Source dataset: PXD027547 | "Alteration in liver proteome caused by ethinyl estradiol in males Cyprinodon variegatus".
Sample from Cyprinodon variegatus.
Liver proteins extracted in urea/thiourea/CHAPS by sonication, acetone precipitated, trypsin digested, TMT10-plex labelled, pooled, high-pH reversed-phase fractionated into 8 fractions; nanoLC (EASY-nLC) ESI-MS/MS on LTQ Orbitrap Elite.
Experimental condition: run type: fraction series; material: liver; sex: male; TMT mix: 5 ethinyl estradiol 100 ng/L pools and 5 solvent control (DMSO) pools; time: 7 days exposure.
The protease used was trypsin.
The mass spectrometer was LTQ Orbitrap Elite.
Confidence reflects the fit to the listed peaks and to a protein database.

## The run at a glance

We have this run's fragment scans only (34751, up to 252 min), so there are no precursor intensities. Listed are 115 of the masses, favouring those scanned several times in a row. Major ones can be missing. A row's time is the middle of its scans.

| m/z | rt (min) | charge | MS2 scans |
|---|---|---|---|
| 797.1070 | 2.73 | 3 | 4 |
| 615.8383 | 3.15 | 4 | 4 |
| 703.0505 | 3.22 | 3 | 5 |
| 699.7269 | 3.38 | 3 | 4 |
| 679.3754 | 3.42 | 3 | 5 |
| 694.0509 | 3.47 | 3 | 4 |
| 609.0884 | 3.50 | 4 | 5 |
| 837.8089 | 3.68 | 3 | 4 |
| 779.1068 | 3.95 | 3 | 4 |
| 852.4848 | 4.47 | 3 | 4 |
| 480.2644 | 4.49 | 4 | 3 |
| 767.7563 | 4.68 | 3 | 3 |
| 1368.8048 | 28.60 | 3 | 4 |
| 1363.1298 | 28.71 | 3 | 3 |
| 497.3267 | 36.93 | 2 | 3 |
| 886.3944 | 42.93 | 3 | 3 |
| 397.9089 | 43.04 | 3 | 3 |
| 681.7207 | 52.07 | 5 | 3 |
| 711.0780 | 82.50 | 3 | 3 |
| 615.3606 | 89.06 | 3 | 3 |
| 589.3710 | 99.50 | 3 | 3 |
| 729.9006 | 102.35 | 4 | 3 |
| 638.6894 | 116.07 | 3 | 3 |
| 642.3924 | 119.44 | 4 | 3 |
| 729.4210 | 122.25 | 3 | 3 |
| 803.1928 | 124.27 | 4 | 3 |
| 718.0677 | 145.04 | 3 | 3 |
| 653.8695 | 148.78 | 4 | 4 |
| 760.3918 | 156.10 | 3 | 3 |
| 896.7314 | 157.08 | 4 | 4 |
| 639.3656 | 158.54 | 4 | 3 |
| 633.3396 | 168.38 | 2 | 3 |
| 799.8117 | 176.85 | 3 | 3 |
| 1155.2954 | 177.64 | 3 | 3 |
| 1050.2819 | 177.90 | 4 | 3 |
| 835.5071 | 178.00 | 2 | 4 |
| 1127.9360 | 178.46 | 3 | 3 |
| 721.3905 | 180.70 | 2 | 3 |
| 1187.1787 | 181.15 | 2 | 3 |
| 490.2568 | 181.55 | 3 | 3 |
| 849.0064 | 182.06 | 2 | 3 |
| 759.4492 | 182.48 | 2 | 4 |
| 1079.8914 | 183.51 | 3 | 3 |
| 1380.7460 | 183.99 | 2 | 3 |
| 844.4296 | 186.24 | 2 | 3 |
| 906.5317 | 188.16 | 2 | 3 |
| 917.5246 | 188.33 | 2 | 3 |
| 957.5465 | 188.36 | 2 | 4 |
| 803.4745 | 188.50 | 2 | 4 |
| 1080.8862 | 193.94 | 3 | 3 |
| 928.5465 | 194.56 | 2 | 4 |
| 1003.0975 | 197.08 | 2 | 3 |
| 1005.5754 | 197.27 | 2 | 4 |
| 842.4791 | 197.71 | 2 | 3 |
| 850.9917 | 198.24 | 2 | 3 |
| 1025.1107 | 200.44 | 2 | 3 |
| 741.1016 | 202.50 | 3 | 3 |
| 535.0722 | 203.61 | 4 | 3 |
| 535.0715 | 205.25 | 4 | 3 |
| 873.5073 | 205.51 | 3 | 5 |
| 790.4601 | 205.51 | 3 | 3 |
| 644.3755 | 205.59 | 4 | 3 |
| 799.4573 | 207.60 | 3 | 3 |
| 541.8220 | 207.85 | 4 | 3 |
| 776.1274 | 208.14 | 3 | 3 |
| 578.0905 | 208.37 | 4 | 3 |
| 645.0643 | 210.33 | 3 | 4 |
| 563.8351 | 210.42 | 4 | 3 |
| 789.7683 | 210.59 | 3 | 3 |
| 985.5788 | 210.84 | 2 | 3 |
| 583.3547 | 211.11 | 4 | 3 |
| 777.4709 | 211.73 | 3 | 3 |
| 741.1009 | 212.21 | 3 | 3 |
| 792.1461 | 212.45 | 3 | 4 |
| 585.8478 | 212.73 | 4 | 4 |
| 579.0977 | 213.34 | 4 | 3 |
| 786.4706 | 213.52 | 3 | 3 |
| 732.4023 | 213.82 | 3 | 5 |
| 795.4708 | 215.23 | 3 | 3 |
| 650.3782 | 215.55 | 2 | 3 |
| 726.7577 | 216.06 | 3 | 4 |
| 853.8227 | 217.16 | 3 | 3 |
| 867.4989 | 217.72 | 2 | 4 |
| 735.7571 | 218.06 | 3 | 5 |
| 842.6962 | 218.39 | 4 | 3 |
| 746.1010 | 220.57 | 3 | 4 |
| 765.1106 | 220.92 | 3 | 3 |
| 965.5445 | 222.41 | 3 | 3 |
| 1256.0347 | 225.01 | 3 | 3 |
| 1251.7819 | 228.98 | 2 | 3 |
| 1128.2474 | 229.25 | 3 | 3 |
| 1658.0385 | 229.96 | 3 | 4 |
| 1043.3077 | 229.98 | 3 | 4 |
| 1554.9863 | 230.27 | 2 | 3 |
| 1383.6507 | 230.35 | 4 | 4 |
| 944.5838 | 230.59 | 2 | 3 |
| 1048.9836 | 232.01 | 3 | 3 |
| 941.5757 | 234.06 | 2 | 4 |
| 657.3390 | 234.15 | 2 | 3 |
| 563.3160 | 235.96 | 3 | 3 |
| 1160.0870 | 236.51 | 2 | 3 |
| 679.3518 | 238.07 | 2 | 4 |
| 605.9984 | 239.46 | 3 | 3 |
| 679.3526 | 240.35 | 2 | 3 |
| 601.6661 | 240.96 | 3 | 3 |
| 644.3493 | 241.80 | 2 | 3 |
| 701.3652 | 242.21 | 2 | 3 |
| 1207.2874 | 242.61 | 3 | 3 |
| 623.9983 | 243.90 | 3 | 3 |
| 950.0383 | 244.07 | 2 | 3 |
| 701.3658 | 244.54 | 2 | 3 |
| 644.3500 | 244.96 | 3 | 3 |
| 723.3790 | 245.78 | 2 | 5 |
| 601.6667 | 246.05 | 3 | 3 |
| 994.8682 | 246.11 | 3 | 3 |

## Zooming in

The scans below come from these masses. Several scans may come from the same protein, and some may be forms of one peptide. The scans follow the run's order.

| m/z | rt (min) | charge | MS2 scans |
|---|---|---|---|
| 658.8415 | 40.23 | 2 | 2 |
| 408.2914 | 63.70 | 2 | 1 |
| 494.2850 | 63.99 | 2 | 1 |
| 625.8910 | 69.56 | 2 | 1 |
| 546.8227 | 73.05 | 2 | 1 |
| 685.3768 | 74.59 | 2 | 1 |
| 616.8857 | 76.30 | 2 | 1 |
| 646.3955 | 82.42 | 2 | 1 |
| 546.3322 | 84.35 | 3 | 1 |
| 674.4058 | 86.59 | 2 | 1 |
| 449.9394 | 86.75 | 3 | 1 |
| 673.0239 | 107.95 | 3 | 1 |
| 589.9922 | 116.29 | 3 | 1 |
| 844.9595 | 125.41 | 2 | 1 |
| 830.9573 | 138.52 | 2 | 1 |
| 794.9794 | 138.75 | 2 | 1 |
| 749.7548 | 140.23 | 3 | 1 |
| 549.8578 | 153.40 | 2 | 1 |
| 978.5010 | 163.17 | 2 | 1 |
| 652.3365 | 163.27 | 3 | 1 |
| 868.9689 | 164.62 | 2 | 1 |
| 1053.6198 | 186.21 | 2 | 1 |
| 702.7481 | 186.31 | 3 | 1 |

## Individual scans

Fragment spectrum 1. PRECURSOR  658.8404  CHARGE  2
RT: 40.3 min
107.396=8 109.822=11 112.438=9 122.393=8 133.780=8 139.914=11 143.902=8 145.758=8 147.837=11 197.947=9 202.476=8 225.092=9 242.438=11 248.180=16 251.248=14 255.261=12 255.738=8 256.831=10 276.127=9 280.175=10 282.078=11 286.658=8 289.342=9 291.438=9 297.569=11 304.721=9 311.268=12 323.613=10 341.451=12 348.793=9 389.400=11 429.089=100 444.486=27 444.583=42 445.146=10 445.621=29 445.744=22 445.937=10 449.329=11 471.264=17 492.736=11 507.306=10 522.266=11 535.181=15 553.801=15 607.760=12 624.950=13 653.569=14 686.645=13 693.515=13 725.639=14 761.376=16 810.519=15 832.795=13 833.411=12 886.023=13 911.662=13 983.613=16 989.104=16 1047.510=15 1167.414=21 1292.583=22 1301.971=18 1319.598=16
Peptide: no peptide assigned

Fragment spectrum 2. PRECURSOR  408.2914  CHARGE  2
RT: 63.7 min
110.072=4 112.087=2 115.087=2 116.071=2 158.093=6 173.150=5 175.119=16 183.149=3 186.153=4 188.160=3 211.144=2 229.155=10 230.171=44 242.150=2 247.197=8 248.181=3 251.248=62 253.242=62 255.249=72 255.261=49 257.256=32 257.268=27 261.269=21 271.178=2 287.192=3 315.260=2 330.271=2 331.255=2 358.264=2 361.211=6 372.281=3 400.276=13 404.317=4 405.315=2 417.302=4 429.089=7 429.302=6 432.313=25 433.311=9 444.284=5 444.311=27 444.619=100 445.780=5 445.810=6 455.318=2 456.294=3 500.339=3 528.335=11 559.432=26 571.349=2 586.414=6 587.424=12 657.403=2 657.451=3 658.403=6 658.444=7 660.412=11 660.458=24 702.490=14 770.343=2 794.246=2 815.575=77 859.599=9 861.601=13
Peptide: no peptide assigned

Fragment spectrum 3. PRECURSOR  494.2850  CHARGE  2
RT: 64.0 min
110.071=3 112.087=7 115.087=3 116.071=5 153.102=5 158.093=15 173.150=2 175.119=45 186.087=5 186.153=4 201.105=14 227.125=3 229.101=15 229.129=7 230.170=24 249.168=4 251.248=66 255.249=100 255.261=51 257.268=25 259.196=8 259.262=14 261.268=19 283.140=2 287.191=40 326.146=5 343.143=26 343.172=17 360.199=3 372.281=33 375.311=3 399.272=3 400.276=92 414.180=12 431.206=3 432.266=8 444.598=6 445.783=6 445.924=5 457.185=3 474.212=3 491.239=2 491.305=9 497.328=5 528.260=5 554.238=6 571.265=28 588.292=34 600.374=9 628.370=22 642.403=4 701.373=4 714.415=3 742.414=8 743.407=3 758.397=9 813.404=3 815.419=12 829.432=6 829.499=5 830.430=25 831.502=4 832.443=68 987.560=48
Peptide: [+229.1629]-GIPMNAR - confident
Protein: Kynurenine 3-monooxygenase (KMO, A0A3Q2CHD3)
Marked peaks: 400.276 [b2+] | 987.560 [parent+] | 175.119 [y1+] | 287.191 [b1+] | 588.292 [y5+] | 372.281 [a2+] | 571.265 [y5-NH3+] | 343.143 [int. PMN] | 230.170 [intact tag] | 628.370 [b4+] | 343.172 [y3-NH3+] | 158.093 [y1-NH3+] | 414.180 [int. PMNA] | 600.374 [a4+] | 742.414 [b5+] | 259.196 [a1+] | 229.129 [y2-NH3+] | 112.087 [immonium R-NH3] | 497.328 [b3+] | 701.373 [y6+] | 360.199 [y3+] | 714.415 [a5+] | 474.212 [y4-NH3+] | 491.239 [y4+]

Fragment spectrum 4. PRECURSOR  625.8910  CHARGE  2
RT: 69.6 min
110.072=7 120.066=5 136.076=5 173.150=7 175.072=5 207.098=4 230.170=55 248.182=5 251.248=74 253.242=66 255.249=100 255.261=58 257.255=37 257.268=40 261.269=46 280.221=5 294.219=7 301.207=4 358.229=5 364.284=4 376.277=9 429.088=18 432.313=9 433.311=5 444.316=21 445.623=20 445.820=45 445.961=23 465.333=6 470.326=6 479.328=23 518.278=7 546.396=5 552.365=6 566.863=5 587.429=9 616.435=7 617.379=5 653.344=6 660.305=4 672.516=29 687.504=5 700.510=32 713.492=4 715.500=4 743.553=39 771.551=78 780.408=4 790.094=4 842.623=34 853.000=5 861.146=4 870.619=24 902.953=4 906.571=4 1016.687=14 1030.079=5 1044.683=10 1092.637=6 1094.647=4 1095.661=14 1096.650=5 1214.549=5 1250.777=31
Peptide: [+229.1629]-K[+229.1629]LAVSSST - confident
Protein: Protein transport protein SEC23 (A0A3Q2GNZ3)
Marked peaks: 771.551 [b3+] | 230.170 [intact tag] | 743.553 [a3+] | 842.623 [a4+] | 700.510 [b2+] | 1250.777 [parent+] | 672.516 [a2+] | 870.619 [b4+] | 479.328 [b5++] | 1016.687 [a6+] | 1044.683 [b6+] | 587.429 [b1+] | 470.326 [b5-H2O++] | 617.379 [parent-NH3++] | 120.066 [y1+] | 207.098 [y2+]

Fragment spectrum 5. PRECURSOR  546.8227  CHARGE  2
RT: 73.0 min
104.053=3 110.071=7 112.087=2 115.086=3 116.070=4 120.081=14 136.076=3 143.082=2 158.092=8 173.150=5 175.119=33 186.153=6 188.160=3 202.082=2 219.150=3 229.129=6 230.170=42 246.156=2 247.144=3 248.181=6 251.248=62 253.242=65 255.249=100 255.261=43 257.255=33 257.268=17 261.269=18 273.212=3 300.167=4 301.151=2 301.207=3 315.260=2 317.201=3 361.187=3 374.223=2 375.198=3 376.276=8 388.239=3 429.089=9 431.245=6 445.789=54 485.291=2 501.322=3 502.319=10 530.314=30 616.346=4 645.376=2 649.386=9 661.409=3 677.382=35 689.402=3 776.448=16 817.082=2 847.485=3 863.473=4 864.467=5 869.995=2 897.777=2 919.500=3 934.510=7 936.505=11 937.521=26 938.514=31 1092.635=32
Peptide: [+229.1629]-SGGVFVAAR - fairly confident
Protein: Galactocerebrosidase (A0A3Q2CBM6)
Marked peaks: 230.170 [intact tag] | 677.382 [b5+] | 175.119 [y1+] | 1092.635 [parent+] | 530.314 [b4+] | 776.448 [b6+] | 120.081 [immonium F] | 502.319 [a4+] | 649.386 [a5+] | 158.092 [y1-NH3+] | 431.245 [b3+] | 229.129 [y2-NH3+] | 300.167 [y3-NH3+] | 317.201 [b1+] | 847.485 [b7+] | 112.087 [immonium R-NH3] | 246.156 [y2+] | 645.376 [y6-NH3+] | 374.223 [b2+]

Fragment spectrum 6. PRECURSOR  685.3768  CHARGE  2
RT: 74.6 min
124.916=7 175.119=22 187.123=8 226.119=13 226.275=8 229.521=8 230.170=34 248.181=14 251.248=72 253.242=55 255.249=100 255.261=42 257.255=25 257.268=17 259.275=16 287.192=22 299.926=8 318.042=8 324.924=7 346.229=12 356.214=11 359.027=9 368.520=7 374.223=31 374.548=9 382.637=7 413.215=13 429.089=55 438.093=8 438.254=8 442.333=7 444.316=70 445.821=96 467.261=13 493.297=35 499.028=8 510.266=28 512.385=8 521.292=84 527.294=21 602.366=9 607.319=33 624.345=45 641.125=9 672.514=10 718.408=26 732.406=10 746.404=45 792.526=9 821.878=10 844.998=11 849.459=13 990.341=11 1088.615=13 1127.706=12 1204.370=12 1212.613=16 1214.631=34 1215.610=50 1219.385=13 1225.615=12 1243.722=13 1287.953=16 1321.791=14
Peptide: [+229.1629]-GSFPQPPPSAR - fairly confident
Protein: Galactocerebrosidase (A0A3Q2CBM6)
Marked peaks: 521.292 [b3+] | 624.345 [y6+] | 746.404 [b5+] | 493.297 [a3+] | 230.170 [intact tag] | 607.319 [y6-NH3+] | 374.223 [b2+] | 510.266 [y5-NH3+] | 718.408 [a5+] | 287.192 [b1+] | 175.119 [y1+] | 527.294 [y5+] | 849.459 [y8+] | 413.215 [y4-NH3+] | 346.229 [a2+] | 356.214 [b2-H2O+]

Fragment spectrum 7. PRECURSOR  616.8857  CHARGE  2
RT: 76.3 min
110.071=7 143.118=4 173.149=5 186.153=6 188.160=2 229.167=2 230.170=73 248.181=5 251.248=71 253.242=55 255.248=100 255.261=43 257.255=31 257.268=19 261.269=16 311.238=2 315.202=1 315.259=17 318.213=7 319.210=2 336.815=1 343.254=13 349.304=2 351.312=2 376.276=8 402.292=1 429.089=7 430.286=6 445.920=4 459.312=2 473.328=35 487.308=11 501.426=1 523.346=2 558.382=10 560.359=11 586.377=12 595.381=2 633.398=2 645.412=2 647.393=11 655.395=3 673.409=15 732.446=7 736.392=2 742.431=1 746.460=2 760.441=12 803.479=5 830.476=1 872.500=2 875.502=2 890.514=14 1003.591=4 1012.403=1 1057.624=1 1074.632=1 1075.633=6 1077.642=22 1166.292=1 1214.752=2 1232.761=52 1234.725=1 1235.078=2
Peptide: [+229.1629]-ISGVSSPK[+229.1629] - confident
Protein: Galactocerebrosidase (A0A3Q2CBM6)
Marked peaks: 230.170 [intact tag] | 1232.761 [parent+] | 473.328 [y2+] | 315.259 [a1+] | 673.409 [b5+] | 890.514 [y7+] | 343.254 [b1+] | 760.441 [b6+] | 586.377 [b4+] | 487.308 [b3+] | 647.393 [y4+] | 560.359 [y3+] | 558.382 [a4+] | 376.276 [y1+] | 732.446 [a6+] | 430.286 [b2+] | 803.479 [y6+] | 655.395 [b5-H2O+] | 459.312 [a3+] | 746.460 [y5+] | 872.500 [y7-H2O+] | 645.412 [a5+] | 402.292 [a2+] | 742.431 [b6-H2O+]

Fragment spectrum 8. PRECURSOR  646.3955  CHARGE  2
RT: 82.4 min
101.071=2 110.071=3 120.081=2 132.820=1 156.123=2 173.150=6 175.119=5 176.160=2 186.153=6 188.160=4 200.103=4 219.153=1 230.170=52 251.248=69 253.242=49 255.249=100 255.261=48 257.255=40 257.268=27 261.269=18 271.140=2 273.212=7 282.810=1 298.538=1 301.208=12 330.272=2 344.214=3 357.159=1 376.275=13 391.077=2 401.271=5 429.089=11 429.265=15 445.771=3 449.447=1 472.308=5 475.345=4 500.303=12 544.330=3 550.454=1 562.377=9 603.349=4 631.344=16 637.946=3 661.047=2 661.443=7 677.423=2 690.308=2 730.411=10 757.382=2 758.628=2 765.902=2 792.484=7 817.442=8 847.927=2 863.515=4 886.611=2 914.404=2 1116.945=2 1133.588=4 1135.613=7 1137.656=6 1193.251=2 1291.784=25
Peptide: [+229.1629]-AQAMVSVK[+229.1629] - confident
Protein: Kynurenine 3-monooxygenase (KMO, A0A3Q2CHD3)
Marked peaks: 230.170 [intact tag] | 1291.784 [parent+] | 631.344 [b4+] | 429.265 [b2+] | 376.275 [y1+] | 500.303 [b3+] | 301.208 [b1+] | 730.411 [b5+] | 562.377 [y3+] | 817.442 [b6+] | 661.443 [y4+] | 792.484 [y5+] | 273.212 [a1+] | 401.271 [a2+] | 472.308 [a3+] | 475.345 [y2+] | 863.515 [y6+] | 603.349 [a4+] | 101.071 [immonium Q]

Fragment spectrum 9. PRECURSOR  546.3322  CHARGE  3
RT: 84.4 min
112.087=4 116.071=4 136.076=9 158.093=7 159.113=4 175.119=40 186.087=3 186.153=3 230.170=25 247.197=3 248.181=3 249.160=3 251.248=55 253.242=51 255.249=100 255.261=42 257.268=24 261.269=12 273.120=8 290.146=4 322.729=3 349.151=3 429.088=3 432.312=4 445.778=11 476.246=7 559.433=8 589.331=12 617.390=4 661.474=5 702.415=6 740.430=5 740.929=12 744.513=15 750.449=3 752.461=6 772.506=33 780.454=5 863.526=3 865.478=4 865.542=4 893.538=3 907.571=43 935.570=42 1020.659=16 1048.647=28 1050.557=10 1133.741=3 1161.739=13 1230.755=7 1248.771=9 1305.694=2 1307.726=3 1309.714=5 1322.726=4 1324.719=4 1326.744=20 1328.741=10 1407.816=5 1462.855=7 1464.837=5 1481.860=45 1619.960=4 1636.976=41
Peptide: [+229.1629]-K[+229.1629]GQYILSVDR - confident
Protein: Kynurenine 3-monooxygenase (KMO, A0A3Q2CHD3)
Marked peaks: 907.571 [a4+] | 935.570 [b4+] | 1636.976 [parent+] | 175.119 [y1+] | 772.506 [b3+] | 1048.647 [b5+] | 230.170 [intact tag] | 1020.659 [a5+] | 744.513 [a3+] | 1161.739 [b6+] | 589.331 [y5+] | 1050.557 [y9+] | 1248.771 [b7+] | 136.076 [immonium Y] | 273.120 [y2-NH3+] | 559.433 [a1+] | 476.246 [y4+] | 1462.855 [b9+] | 158.093 [y1-NH3+] | 1230.755 [b7-H2O+] | 702.415 [y6+] | 865.478 [y7+] | 112.087 [immonium R-NH3] | 290.146 [y2+] | 349.151 [int. GQY] | 322.729 [b2++] | 1133.741 [a6+]

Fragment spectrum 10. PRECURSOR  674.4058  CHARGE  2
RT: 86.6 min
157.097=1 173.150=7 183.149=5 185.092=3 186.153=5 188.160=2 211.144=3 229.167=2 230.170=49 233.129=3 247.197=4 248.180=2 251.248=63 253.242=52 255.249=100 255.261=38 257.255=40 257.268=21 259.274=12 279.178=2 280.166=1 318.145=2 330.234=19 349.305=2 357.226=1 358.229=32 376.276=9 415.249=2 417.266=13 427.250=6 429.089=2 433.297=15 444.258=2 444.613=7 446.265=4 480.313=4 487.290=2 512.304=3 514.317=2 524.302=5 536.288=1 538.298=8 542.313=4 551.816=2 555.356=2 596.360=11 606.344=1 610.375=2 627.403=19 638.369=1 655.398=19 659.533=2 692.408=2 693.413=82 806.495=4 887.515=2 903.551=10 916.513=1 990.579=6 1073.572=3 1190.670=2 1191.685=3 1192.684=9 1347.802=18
Peptide: [+229.1629]-QSPIPYGK[+229.1629] - confident
Protein: Kynurenine 3-monooxygenase (KMO, A0A3Q2CHD3)
Marked peaks: 693.413 [y4+] | 230.170 [intact tag] | 358.229 [b1+] | 655.398 [b4+] | 330.234 [a1+] | 627.403 [a4+] | 1347.802 [parent+] | 433.297 [y2+] | 417.266 [a2+] | 596.360 [y3+] | 903.551 [y6+] | 376.276 [y1+] | 990.579 [y7+] | 427.250 [b2-H2O+] | 524.302 [b3-H2O+] | 542.313 [b3+] | 806.495 [y5+] | 318.145 [int. PYG] | 514.317 [a3+] | 638.369 [b4-NH3+]

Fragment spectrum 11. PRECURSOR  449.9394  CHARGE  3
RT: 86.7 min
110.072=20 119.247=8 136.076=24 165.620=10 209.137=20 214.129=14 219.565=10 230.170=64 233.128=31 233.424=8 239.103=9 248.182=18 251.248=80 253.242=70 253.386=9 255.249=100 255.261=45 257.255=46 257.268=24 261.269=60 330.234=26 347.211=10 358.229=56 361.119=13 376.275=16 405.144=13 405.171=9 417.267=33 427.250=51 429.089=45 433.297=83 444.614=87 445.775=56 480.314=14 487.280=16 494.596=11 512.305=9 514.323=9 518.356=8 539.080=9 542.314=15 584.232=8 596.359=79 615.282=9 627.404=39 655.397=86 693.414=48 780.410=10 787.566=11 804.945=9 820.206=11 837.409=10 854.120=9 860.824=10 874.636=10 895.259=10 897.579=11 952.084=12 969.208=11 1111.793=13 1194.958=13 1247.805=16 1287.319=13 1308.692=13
The same neutral mass as scan 10, at another charge and at about the same time. Recurring here: scan 10's b1+, b3+, b4+, y1+, y2+, y3+ and y4+.
Peptide: [+229.1629]-QSPIPYGK[+229.1629] - confident
Protein: Kynurenine 3-monooxygenase (KMO, A0A3Q2CHD3)
Marked peaks: 655.397 [b4+] | 433.297 [y2+] | 596.359 [y3+] | 230.170 [intact tag] | 358.229 [b1+] | 427.250 [b2-H2O+] | 693.414 [y4+] | 627.404 [a4+] | 417.267 [a2+] | 330.234 [a1+] | 136.076 [immonium Y] | 376.275 [y1+] | 487.280 [y7-NH3++] | 542.314 [b3+] | 347.211 [y4++] | 514.323 [a3+]

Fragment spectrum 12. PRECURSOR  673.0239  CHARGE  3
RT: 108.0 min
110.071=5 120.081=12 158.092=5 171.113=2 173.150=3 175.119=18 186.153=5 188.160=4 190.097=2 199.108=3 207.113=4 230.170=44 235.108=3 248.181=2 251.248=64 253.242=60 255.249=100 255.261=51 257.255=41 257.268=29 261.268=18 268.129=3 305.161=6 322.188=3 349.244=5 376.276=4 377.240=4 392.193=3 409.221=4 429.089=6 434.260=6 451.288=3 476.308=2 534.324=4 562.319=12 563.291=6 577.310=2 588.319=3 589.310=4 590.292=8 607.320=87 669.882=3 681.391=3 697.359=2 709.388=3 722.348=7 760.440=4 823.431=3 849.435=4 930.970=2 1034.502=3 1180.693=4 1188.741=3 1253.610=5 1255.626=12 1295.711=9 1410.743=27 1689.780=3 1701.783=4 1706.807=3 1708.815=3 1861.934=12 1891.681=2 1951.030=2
Peptide: [+229.1629]-FGQFNK[+229.1629]DDPTSFR - confident
Protein: Protein transport protein SEC23 (A0A3Q2GNZ3)
Marked peaks: 607.320 [y5+] | 230.170 [intact tag] | 1410.743 [b8+] | 175.119 [y1+] | 120.081 [immonium F] | 562.319 [b3+] | 1295.711 [b7+] | 590.292 [y5-NH3+] | 722.348 [y6+] | 305.161 [y2-NH3+] | 434.260 [b2+] | 158.092 [y1-NH3+] | 349.244 [a1+] | 377.240 [b1+] | 534.324 [a3+] | 589.310 [y5-H2O+] | 1180.693 [b6+] | 409.221 [y3+] | 588.319 [int. K[+229.1629]DD] | 392.193 [y3-NH3+] | 823.431 [b5+] | 322.188 [y2+] | 709.388 [b4+] | 681.391 [a4+] | 697.359 [b8-NH3++]

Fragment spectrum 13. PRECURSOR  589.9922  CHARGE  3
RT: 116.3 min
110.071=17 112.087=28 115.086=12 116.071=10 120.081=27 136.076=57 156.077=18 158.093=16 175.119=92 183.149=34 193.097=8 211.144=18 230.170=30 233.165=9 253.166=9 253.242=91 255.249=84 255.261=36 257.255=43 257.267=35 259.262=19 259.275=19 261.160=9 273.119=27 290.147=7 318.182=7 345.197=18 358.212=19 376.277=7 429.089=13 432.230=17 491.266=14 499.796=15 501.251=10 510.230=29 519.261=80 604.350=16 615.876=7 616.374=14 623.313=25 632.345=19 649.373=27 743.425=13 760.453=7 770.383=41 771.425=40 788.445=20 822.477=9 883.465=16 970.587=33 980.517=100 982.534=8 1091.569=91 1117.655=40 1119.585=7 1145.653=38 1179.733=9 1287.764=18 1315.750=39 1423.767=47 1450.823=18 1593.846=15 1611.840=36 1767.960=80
Peptide: [+229.1629]-DSSLRPIFLGYDR - confident
Protein: Carbonic anhydrase (A0A3Q2E7X8)
Marked peaks: 980.517 [y8+] | 175.119 [y1+] | 519.261 [b3+] | 1767.960 [parent+] | 136.076 [immonium Y] | 1423.767 [y12+] | 770.383 [y6+] | 1117.655 [a8+] | 771.425 [b5-NH3+] | 1315.750 [b10+] | 1145.653 [b8+] | 183.149 [int. PI-CO] | 230.170 [intact tag] | 510.230 [y4+] | 112.087 [immonium R-NH3] | 649.373 [b10-H2O++] | 120.081 [immonium F] | 273.119 [y2-NH3+] | 623.313 [y5+] | 788.445 [b5+] | 358.212 [int. PIF] | 632.345 [b4+] | 211.144 [int. PI] | 345.197 [b1+] | 1287.764 [a10+] | 432.230 [b2+] | 604.350 [a4+] | 883.465 [y7+] | 158.093 [y1-NH3+] | 499.796 [b7++] | 1593.846 [b12+] | 491.266 [a3+] | 501.251 [b3-H2O+] | 261.160 [int. IF] | 233.165 [int. IF-CO] | 1119.585 [y9-NH3+] | 760.453 [a5+] | 318.182 [int. FLG] | 290.147 [y2+]

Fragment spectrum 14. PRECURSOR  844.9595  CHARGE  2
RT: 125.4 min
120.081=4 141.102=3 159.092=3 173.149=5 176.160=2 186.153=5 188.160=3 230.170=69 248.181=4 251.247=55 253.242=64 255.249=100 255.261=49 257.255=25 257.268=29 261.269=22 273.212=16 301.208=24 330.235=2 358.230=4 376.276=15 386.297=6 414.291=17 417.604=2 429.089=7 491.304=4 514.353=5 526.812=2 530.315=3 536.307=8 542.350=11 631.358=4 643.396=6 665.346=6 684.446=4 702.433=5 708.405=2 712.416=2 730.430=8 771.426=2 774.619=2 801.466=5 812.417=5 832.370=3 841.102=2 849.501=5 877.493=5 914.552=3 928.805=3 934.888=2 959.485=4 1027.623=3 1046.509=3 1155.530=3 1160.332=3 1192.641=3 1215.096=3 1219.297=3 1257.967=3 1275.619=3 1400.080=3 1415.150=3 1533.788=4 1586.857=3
Peptide: [+229.1629]-ALQTSFFEC[+57.0215]K[+229.1629] - confident
Protein: Cytochrome c oxidase assembly factor 5 (A0A3Q2G155)
Marked peaks: 230.170 [intact tag] | 301.208 [b1+] | 414.291 [b2+] | 273.212 [a1+] | 376.276 [y1+] | 542.350 [b3+] | 536.307 [y2+] | 730.430 [b5+] | 386.297 [a2+] | 665.346 [y3+] | 643.396 [b4+] | 849.501 [a6+] | 877.493 [b6+] | 702.433 [a5+] | 812.417 [y4+] | 514.353 [a3+] | 120.081 [immonium F] | 959.485 [y5+] | 1046.509 [y6+] | 1275.619 [y8+] | 712.416 [b5-H2O+]
Likely co-fragmented peptide: [+229.1629]-QTATVALLAVDK[+229.1629]/2 at m/z 844.52, with 491.304 [y2+] | 530.315 [b3+] | 631.358 [b4+] | 801.466 [b6+] | 914.552 [b7+]

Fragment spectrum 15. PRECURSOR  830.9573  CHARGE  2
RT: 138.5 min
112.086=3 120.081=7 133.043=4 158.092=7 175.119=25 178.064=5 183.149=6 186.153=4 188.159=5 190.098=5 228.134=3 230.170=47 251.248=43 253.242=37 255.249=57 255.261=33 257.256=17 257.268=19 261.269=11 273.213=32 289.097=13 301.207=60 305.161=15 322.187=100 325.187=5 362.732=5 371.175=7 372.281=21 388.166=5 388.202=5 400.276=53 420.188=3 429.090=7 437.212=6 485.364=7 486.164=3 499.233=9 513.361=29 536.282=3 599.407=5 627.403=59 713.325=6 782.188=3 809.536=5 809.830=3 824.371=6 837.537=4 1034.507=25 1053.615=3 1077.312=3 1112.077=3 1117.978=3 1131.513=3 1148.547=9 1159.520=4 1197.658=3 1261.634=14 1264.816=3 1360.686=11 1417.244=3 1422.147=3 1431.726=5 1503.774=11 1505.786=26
Peptide: [+229.1629]-AVLNPLC[+57.0215]QVDFR - confident
Protein: Protein transport protein SEC23 (A0A3Q2GNZ3)
Marked peaks: 322.187 [y2+] | 301.207 [b1+] | 627.403 [b4+] | 400.276 [b2+] | 230.170 [intact tag] | 273.213 [a1+] | 513.361 [b3+] | 1034.507 [y8+] | 175.119 [y1+] | 372.281 [a2+] | 305.161 [y2-NH3+] | 1261.634 [y10+] | 289.097 [int. C[+57.0215]Q] | 1148.547 [y9+] | 499.233 [int. PLC[+57.0215]Q] | 120.081 [immonium F] | 371.175 [int. PLC[+57.0215]] | 485.364 [a3+] | 158.092 [y1-NH3+] | 713.325 [int. PLC[+57.0215]QVD] | 824.371 [y6+] | 437.212 [y3+] | 388.166 [int. C[+57.0215]QV] | 325.187 [int. LNP] | 599.407 [a4+] | 133.043 [immonium C(cam)] | 837.537 [b6+] | 228.134 [int. LN] | 536.282 [y4+] | 420.188 [y3-NH3+] | 112.086 [immonium R-NH3]

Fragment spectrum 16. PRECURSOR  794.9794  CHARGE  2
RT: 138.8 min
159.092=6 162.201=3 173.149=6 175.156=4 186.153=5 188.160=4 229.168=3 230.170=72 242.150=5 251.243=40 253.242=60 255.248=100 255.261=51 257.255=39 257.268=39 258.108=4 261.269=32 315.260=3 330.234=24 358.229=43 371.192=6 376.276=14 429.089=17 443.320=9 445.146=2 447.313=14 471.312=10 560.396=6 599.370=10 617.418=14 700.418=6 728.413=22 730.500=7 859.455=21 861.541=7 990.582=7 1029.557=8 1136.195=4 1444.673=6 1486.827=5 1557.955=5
Peptide: [+229.1629]-QIQEMLGLAK[+229.1629] - confident
Protein: Protein transport protein SEC23 (A0A3Q2GNZ3)
Marked peaks: 230.170 [intact tag] | 358.229 [b1+] | 330.234 [a1+] | 728.413 [b4+] | 859.455 [b5+] | 617.418 [y4+] | 376.276 [y1+] | 447.313 [y2+] | 471.312 [b2+] | 599.370 [b3+] | 443.320 [a2+] | 1029.557 [b7+] | 730.500 [y5+] | 990.582 [y7+] | 861.541 [y6+] | 560.396 [y3+] | 371.192 [int. IQE] | 700.418 [a4+] | 242.150 [int. GLA]

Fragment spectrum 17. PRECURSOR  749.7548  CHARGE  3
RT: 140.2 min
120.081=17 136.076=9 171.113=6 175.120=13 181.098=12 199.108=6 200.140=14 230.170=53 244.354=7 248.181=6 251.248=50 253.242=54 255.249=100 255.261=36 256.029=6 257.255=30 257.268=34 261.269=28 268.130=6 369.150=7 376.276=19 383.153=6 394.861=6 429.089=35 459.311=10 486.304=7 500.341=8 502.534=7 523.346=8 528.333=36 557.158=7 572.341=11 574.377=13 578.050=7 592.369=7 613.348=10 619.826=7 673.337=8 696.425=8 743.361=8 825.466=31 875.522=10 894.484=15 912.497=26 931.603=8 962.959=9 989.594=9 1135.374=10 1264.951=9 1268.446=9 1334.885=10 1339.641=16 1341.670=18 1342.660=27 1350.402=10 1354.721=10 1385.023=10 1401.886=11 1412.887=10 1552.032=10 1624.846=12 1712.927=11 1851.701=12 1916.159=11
Peptide: [+229.1629]-QGLPAESPTMIFATPTK[+229.1629] - fairly confident
Protein: Cytochrome c oxidase subunit 7A2 like (A0A3Q2CH06)
Marked peaks: 230.170 [intact tag] | 528.333 [b3+] | 825.466 [b6+] | 912.497 [b7+] | 376.276 [y1+] | 120.081 [immonium F] | 894.484 [b7-H2O+] | 574.377 [y3+] | 875.522 [y6-H2O+] | 459.311 [y2-H2O+] | 1354.721 [b11+] | 989.594 [y7-NH3+] | 696.425 [b5+] | 500.341 [a3+]

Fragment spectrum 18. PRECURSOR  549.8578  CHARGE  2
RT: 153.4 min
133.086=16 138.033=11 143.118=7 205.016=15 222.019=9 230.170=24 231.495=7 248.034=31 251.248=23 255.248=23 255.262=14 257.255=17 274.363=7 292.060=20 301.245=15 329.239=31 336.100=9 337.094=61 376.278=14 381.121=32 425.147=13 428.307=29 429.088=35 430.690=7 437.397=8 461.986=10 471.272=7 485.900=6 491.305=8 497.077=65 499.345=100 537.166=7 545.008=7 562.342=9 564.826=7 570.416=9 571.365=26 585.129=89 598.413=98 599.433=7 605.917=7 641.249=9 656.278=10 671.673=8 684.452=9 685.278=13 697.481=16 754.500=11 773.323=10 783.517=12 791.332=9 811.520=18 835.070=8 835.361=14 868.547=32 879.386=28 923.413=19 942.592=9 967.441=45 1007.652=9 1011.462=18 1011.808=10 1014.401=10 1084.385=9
Peptide: [+229.1629]-VVAVVGGGLV - confident
Protein: Kynurenine 3-monooxygenase (KMO, A0A3Q2CHD3)
Marked peaks: 499.345 [b3+] | 598.413 [b4+] | 868.547 [b8+] | 329.239 [b1+] | 428.307 [b2+] | 230.170 [intact tag] | 811.520 [b7+] | 697.481 [b5+] | 301.245 [a1+] | 754.500 [b6+] | 570.416 [a4+]

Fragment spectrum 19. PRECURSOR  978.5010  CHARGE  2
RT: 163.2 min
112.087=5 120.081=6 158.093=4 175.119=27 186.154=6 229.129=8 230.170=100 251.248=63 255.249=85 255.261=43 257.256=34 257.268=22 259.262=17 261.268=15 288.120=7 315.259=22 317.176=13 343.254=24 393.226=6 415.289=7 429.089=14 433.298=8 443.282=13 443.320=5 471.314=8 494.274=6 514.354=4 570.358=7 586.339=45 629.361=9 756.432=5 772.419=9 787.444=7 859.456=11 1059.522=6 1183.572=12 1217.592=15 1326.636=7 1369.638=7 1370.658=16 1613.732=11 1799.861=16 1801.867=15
Peptide: [+229.1629]-LQDWSAETGLMTFAR via the M+1 peak - confident
Protein: Kynurenine 3-monooxygenase (KMO, A0A3Q2CHD3)
Marked peaks: 230.170 [intact tag] | 586.339 [b3+] | 175.119 [y1+] | 343.254 [b1+] | 315.259 [a1+] | 1217.592 [b9+] | 1183.572 [y11+] | 859.456 [b5+] | 772.419 [b4+] | 229.129 [y2-NH3+] | 471.314 [b2+] | 288.120 [int. SAE] | 1369.638 [y12+] | 1059.522 [b7+] | 494.274 [y4+] | 120.081 [immonium F] | 393.226 [y3+] | 443.320 [a2+] | 112.087 [immonium R-NH3] | 158.093 [y1-NH3+]

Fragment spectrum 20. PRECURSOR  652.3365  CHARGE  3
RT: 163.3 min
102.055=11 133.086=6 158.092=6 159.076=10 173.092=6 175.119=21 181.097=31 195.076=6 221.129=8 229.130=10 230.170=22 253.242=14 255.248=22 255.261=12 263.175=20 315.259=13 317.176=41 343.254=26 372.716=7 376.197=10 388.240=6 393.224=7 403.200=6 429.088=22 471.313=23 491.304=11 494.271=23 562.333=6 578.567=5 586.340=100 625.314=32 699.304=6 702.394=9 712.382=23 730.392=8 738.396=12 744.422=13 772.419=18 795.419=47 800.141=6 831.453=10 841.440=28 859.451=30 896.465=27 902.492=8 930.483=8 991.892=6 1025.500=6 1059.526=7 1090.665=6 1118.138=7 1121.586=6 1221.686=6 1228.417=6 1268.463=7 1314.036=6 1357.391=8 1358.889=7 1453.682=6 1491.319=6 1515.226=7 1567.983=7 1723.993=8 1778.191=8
Peptide: [+229.1629]-LQDWSAETGLMTFAR - confident
Protein: Kynurenine 3-monooxygenase (KMO, A0A3Q2CHD3)
Marked peaks: 586.340 [b3+] | 795.419 [y7+] | 625.314 [y5+] | 859.451 [b5+] | 841.440 [b5-H2O+] | 896.465 [y8+] | 343.254 [b1+] | 471.313 [b2+] | 494.271 [y4+] | 230.170 [intact tag] | 175.119 [y1+] | 772.419 [b4+] | 744.422 [a4+] | 315.259 [a1+] | 738.396 [y6+] | 102.055 [immonium E] | 831.453 [a5+] | 376.197 [y3-NH3+] | 229.130 [y2-NH3+] | 159.076 [int. SA] | 930.483 [b6+] | 902.492 [a6+] | 393.224 [y3+] | 1059.526 [b7+] | 158.092 [y1-NH3+] | 1025.500 [y9+] | 403.200 [int. TGLM]

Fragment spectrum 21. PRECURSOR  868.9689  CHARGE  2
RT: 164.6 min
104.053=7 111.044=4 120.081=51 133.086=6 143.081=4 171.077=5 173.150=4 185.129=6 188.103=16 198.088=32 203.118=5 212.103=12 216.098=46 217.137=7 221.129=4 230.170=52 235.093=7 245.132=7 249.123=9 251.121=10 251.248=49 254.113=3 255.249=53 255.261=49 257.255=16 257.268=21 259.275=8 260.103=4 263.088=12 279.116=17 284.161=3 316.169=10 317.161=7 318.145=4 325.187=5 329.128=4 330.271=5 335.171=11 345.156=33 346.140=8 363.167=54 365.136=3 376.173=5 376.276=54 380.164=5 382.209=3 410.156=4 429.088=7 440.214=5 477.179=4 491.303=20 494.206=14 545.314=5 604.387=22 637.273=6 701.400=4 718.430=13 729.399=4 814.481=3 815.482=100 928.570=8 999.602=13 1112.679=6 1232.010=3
Peptide: NTFMMIALPNLDK[+229.1629] - confident
Protein: Kynurenine 3-monooxygenase (KMO, A0A3Q2CHD3)
Marked peaks: 815.482 [y5+] | 376.276 [y1+] | 363.167 [b3+] | 230.170 [intact tag] | 120.081 [immonium F] | 216.098 [b2+] | 345.156 [b3-H2O+] | 198.088 [b2-H2O+] | 604.387 [y3+] | 491.303 [y2+] | 279.116 [int. FM] | 188.103 [a2+] | 494.206 [b4+] | 718.430 [y4+] | 999.602 [y7+] | 212.103 [int. PN] | 263.088 [int. MM] | 335.171 [a3+] | 316.169 [int. MIA] | 251.121 [int. FM-CO] | 249.123 [int. TF] | 928.570 [y6+] | 346.140 [b3-NH3+] | 235.093 [int. MM-CO] | 217.137 [int. MI-CO] | 245.132 [int. MI] | 104.053 [immonium M] | 1112.679 [y8+] | 185.129 [int. IA] | 325.187 [int. LPN] | 440.214 [int. PNLD] | 376.173 [int. MMI] | 380.164 [int. TFM] | 221.129 [int. TF-CO] | 410.156 [int. FMM] | 477.179 [b4-NH3+] | 701.400 [y4-NH3+]

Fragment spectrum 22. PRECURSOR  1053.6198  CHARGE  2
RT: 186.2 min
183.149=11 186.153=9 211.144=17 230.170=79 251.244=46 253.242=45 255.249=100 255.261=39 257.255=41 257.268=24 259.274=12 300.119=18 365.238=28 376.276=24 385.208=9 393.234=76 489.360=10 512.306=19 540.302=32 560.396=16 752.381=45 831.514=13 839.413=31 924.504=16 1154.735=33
Peptide: [+229.1629]-YFPDSIPLIGVDALK[+229.1629] - confident
Protein: Kynurenine 3-monooxygenase (KMO, A0A3Q2CHD3)
Marked peaks: 230.170 [intact tag] | 393.234 [b1+] | 752.381 [b4+] | 1154.735 [y9+] | 540.302 [b2+] | 839.413 [b5+] | 365.238 [a1+] | 376.276 [y1+] | 512.306 [a2+] | 300.119 [int. PDS] | 211.144 [int. IP] | 560.396 [y3+] | 831.514 [y6+] | 183.149 [int. IP-CO] | 489.360 [y2+] | 385.208 [int. IGVD]

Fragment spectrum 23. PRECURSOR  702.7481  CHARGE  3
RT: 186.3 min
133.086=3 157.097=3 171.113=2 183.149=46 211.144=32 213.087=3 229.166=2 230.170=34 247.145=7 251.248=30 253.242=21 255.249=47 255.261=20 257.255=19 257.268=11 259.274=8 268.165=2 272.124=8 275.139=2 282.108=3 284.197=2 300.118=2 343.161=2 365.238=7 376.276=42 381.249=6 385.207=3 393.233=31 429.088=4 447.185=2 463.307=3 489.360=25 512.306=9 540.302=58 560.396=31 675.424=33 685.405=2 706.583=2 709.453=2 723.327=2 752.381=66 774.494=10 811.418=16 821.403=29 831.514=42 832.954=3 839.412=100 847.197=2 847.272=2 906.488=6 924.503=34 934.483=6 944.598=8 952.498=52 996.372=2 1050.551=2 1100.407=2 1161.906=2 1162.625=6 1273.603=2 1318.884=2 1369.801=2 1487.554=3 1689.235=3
The same neutral mass as scan 22, in a different charge state and at about the same time. Recurring here: that scan's b1+, b2+, b4+, b5+, y1+, y2+, y3+ and y6+.
Peptide: [+229.1629]-YFPDSIPLIGVDALK[+229.1629] - confident
Protein: Kynurenine 3-monooxygenase (KMO, A0A3Q2CHD3)
Marked peaks: 839.412 [b5+] | 752.381 [b4+] | 540.302 [b2+] | 952.498 [b6+] | 183.149 [int. IP-CO] | 831.514 [y6+] | 376.276 [y1+] | 230.170 [intact tag] | 924.503 [a6+] | 675.424 [y4+] | 211.144 [int. IP] | 393.233 [b1+] | 560.396 [y3+] | 821.403 [b5-H2O+] | 489.360 [y2+] | 811.418 [a5+] | 774.494 [y5+] | 512.306 [a2+] | 944.598 [y7+] | 272.124 [int. GVD] | 365.238 [a1+] | 381.249 [int. PLIG] | 934.483 [b6-H2O+] | 1162.625 [b8+] | 157.097 [int. GV] | 282.108 [int. PDS-H2O] | 385.207 [int. IGVD] | 213.087 [int. PD] | 343.161 [int. GVDA] | 284.197 [int. LIG] | 300.118 [int. PDS] | 447.185 [int. FPDS] | 171.113 [int. IG]

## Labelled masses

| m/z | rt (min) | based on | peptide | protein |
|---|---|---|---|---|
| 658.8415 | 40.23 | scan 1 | not assigned | - |
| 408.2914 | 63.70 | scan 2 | not assigned | - |
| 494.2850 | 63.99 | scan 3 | [+229.1629]-GIPMNAR | KMO |
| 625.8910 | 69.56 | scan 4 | [+229.1629]-K[+229.1629]LAVSSST | Protein transport protein SEC23 (A0A3Q2GNZ3) |
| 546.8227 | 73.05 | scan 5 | [+229.1629]-SGGVFVAAR | Galactocerebrosidase (A0A3Q2CBM6) |
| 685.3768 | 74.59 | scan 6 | [+229.1629]-GSFPQPPPSAR | Galactocerebrosidase (A0A3Q2CBM6) |
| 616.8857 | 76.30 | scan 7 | [+229.1629]-ISGVSSPK[+229.1629] | Galactocerebrosidase (A0A3Q2CBM6) |
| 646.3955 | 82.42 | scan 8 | [+229.1629]-AQAMVSVK[+229.1629] | KMO |
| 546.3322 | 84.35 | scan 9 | [+229.1629]-K[+229.1629]GQYILSVDR | KMO |
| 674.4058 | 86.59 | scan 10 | [+229.1629]-QSPIPYGK[+229.1629] | KMO |
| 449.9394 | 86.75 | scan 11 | [+229.1629]-QSPIPYGK[+229.1629] | KMO |
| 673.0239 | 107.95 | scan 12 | [+229.1629]-FGQFNK[+229.1629]DDPTSFR | Protein transport protein SEC23 (A0A3Q2GNZ3) |
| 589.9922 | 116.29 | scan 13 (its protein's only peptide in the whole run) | [+229.1629]-DSSLRPIFLGYDR | Carbonic anhydrase (A0A3Q2E7X8) (rests on one peptide) |
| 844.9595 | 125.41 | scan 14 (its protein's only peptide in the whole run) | [+229.1629]-ALQTSFFEC[+57.0215]K[+229.1629] | Cytochrome c oxidase assembly factor 5 (A0A3Q2G155) (rests on one peptide) |
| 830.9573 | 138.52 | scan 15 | [+229.1629]-AVLNPLC[+57.0215]QVDFR | Protein transport protein SEC23 (A0A3Q2GNZ3) |
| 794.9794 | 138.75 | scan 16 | [+229.1629]-QIQEMLGLAK[+229.1629] | Protein transport protein SEC23 (A0A3Q2GNZ3) |
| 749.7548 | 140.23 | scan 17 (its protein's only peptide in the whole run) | [+229.1629]-QGLPAESPTMIFATPTK[+229.1629] | Cytochrome c oxidase subunit 7A2 like (A0A3Q2CH06) (rests on one peptide) |
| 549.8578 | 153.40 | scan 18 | [+229.1629]-VVAVVGGGLV | KMO |
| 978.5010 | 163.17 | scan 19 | [+229.1629]-LQDWSAETGLMTFAR via the M+1 peak | KMO |
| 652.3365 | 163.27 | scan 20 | [+229.1629]-LQDWSAETGLMTFAR | KMO |
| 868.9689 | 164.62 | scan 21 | NTFMMIALPNLDK[+229.1629] | KMO |
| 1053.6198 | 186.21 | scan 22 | [+229.1629]-YFPDSIPLIGVDALK[+229.1629] | KMO |
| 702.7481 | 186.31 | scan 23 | [+229.1629]-YFPDSIPLIGVDALK[+229.1629] | KMO |

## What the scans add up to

- Scans 3, 8, 9, 10, 11, 18, 19, 20, 21, 22 and 23: 8 peptides of Kynurenine 3-monooxygenase (KMO, A0A3Q2CHD3). These scans cover residues 13-22, 82-88, 97-114, 139-153, 222-234, 263-277 and 285-292 of its 480 residues.
- Scans 4, 12, 15 and 16: 4 peptides of Protein transport protein SEC23 (A0A3Q2GNZ3). These scans cover residues 68-79, 199-208, 558-570 and 759-766 of its 766 residues.
- Scans 5, 6 and 7: 3 peptides of Galactocerebrosidase (A0A3Q2CBM6). These scans cover residues 459-469, 557-565 and 637-644 of its 668 residues.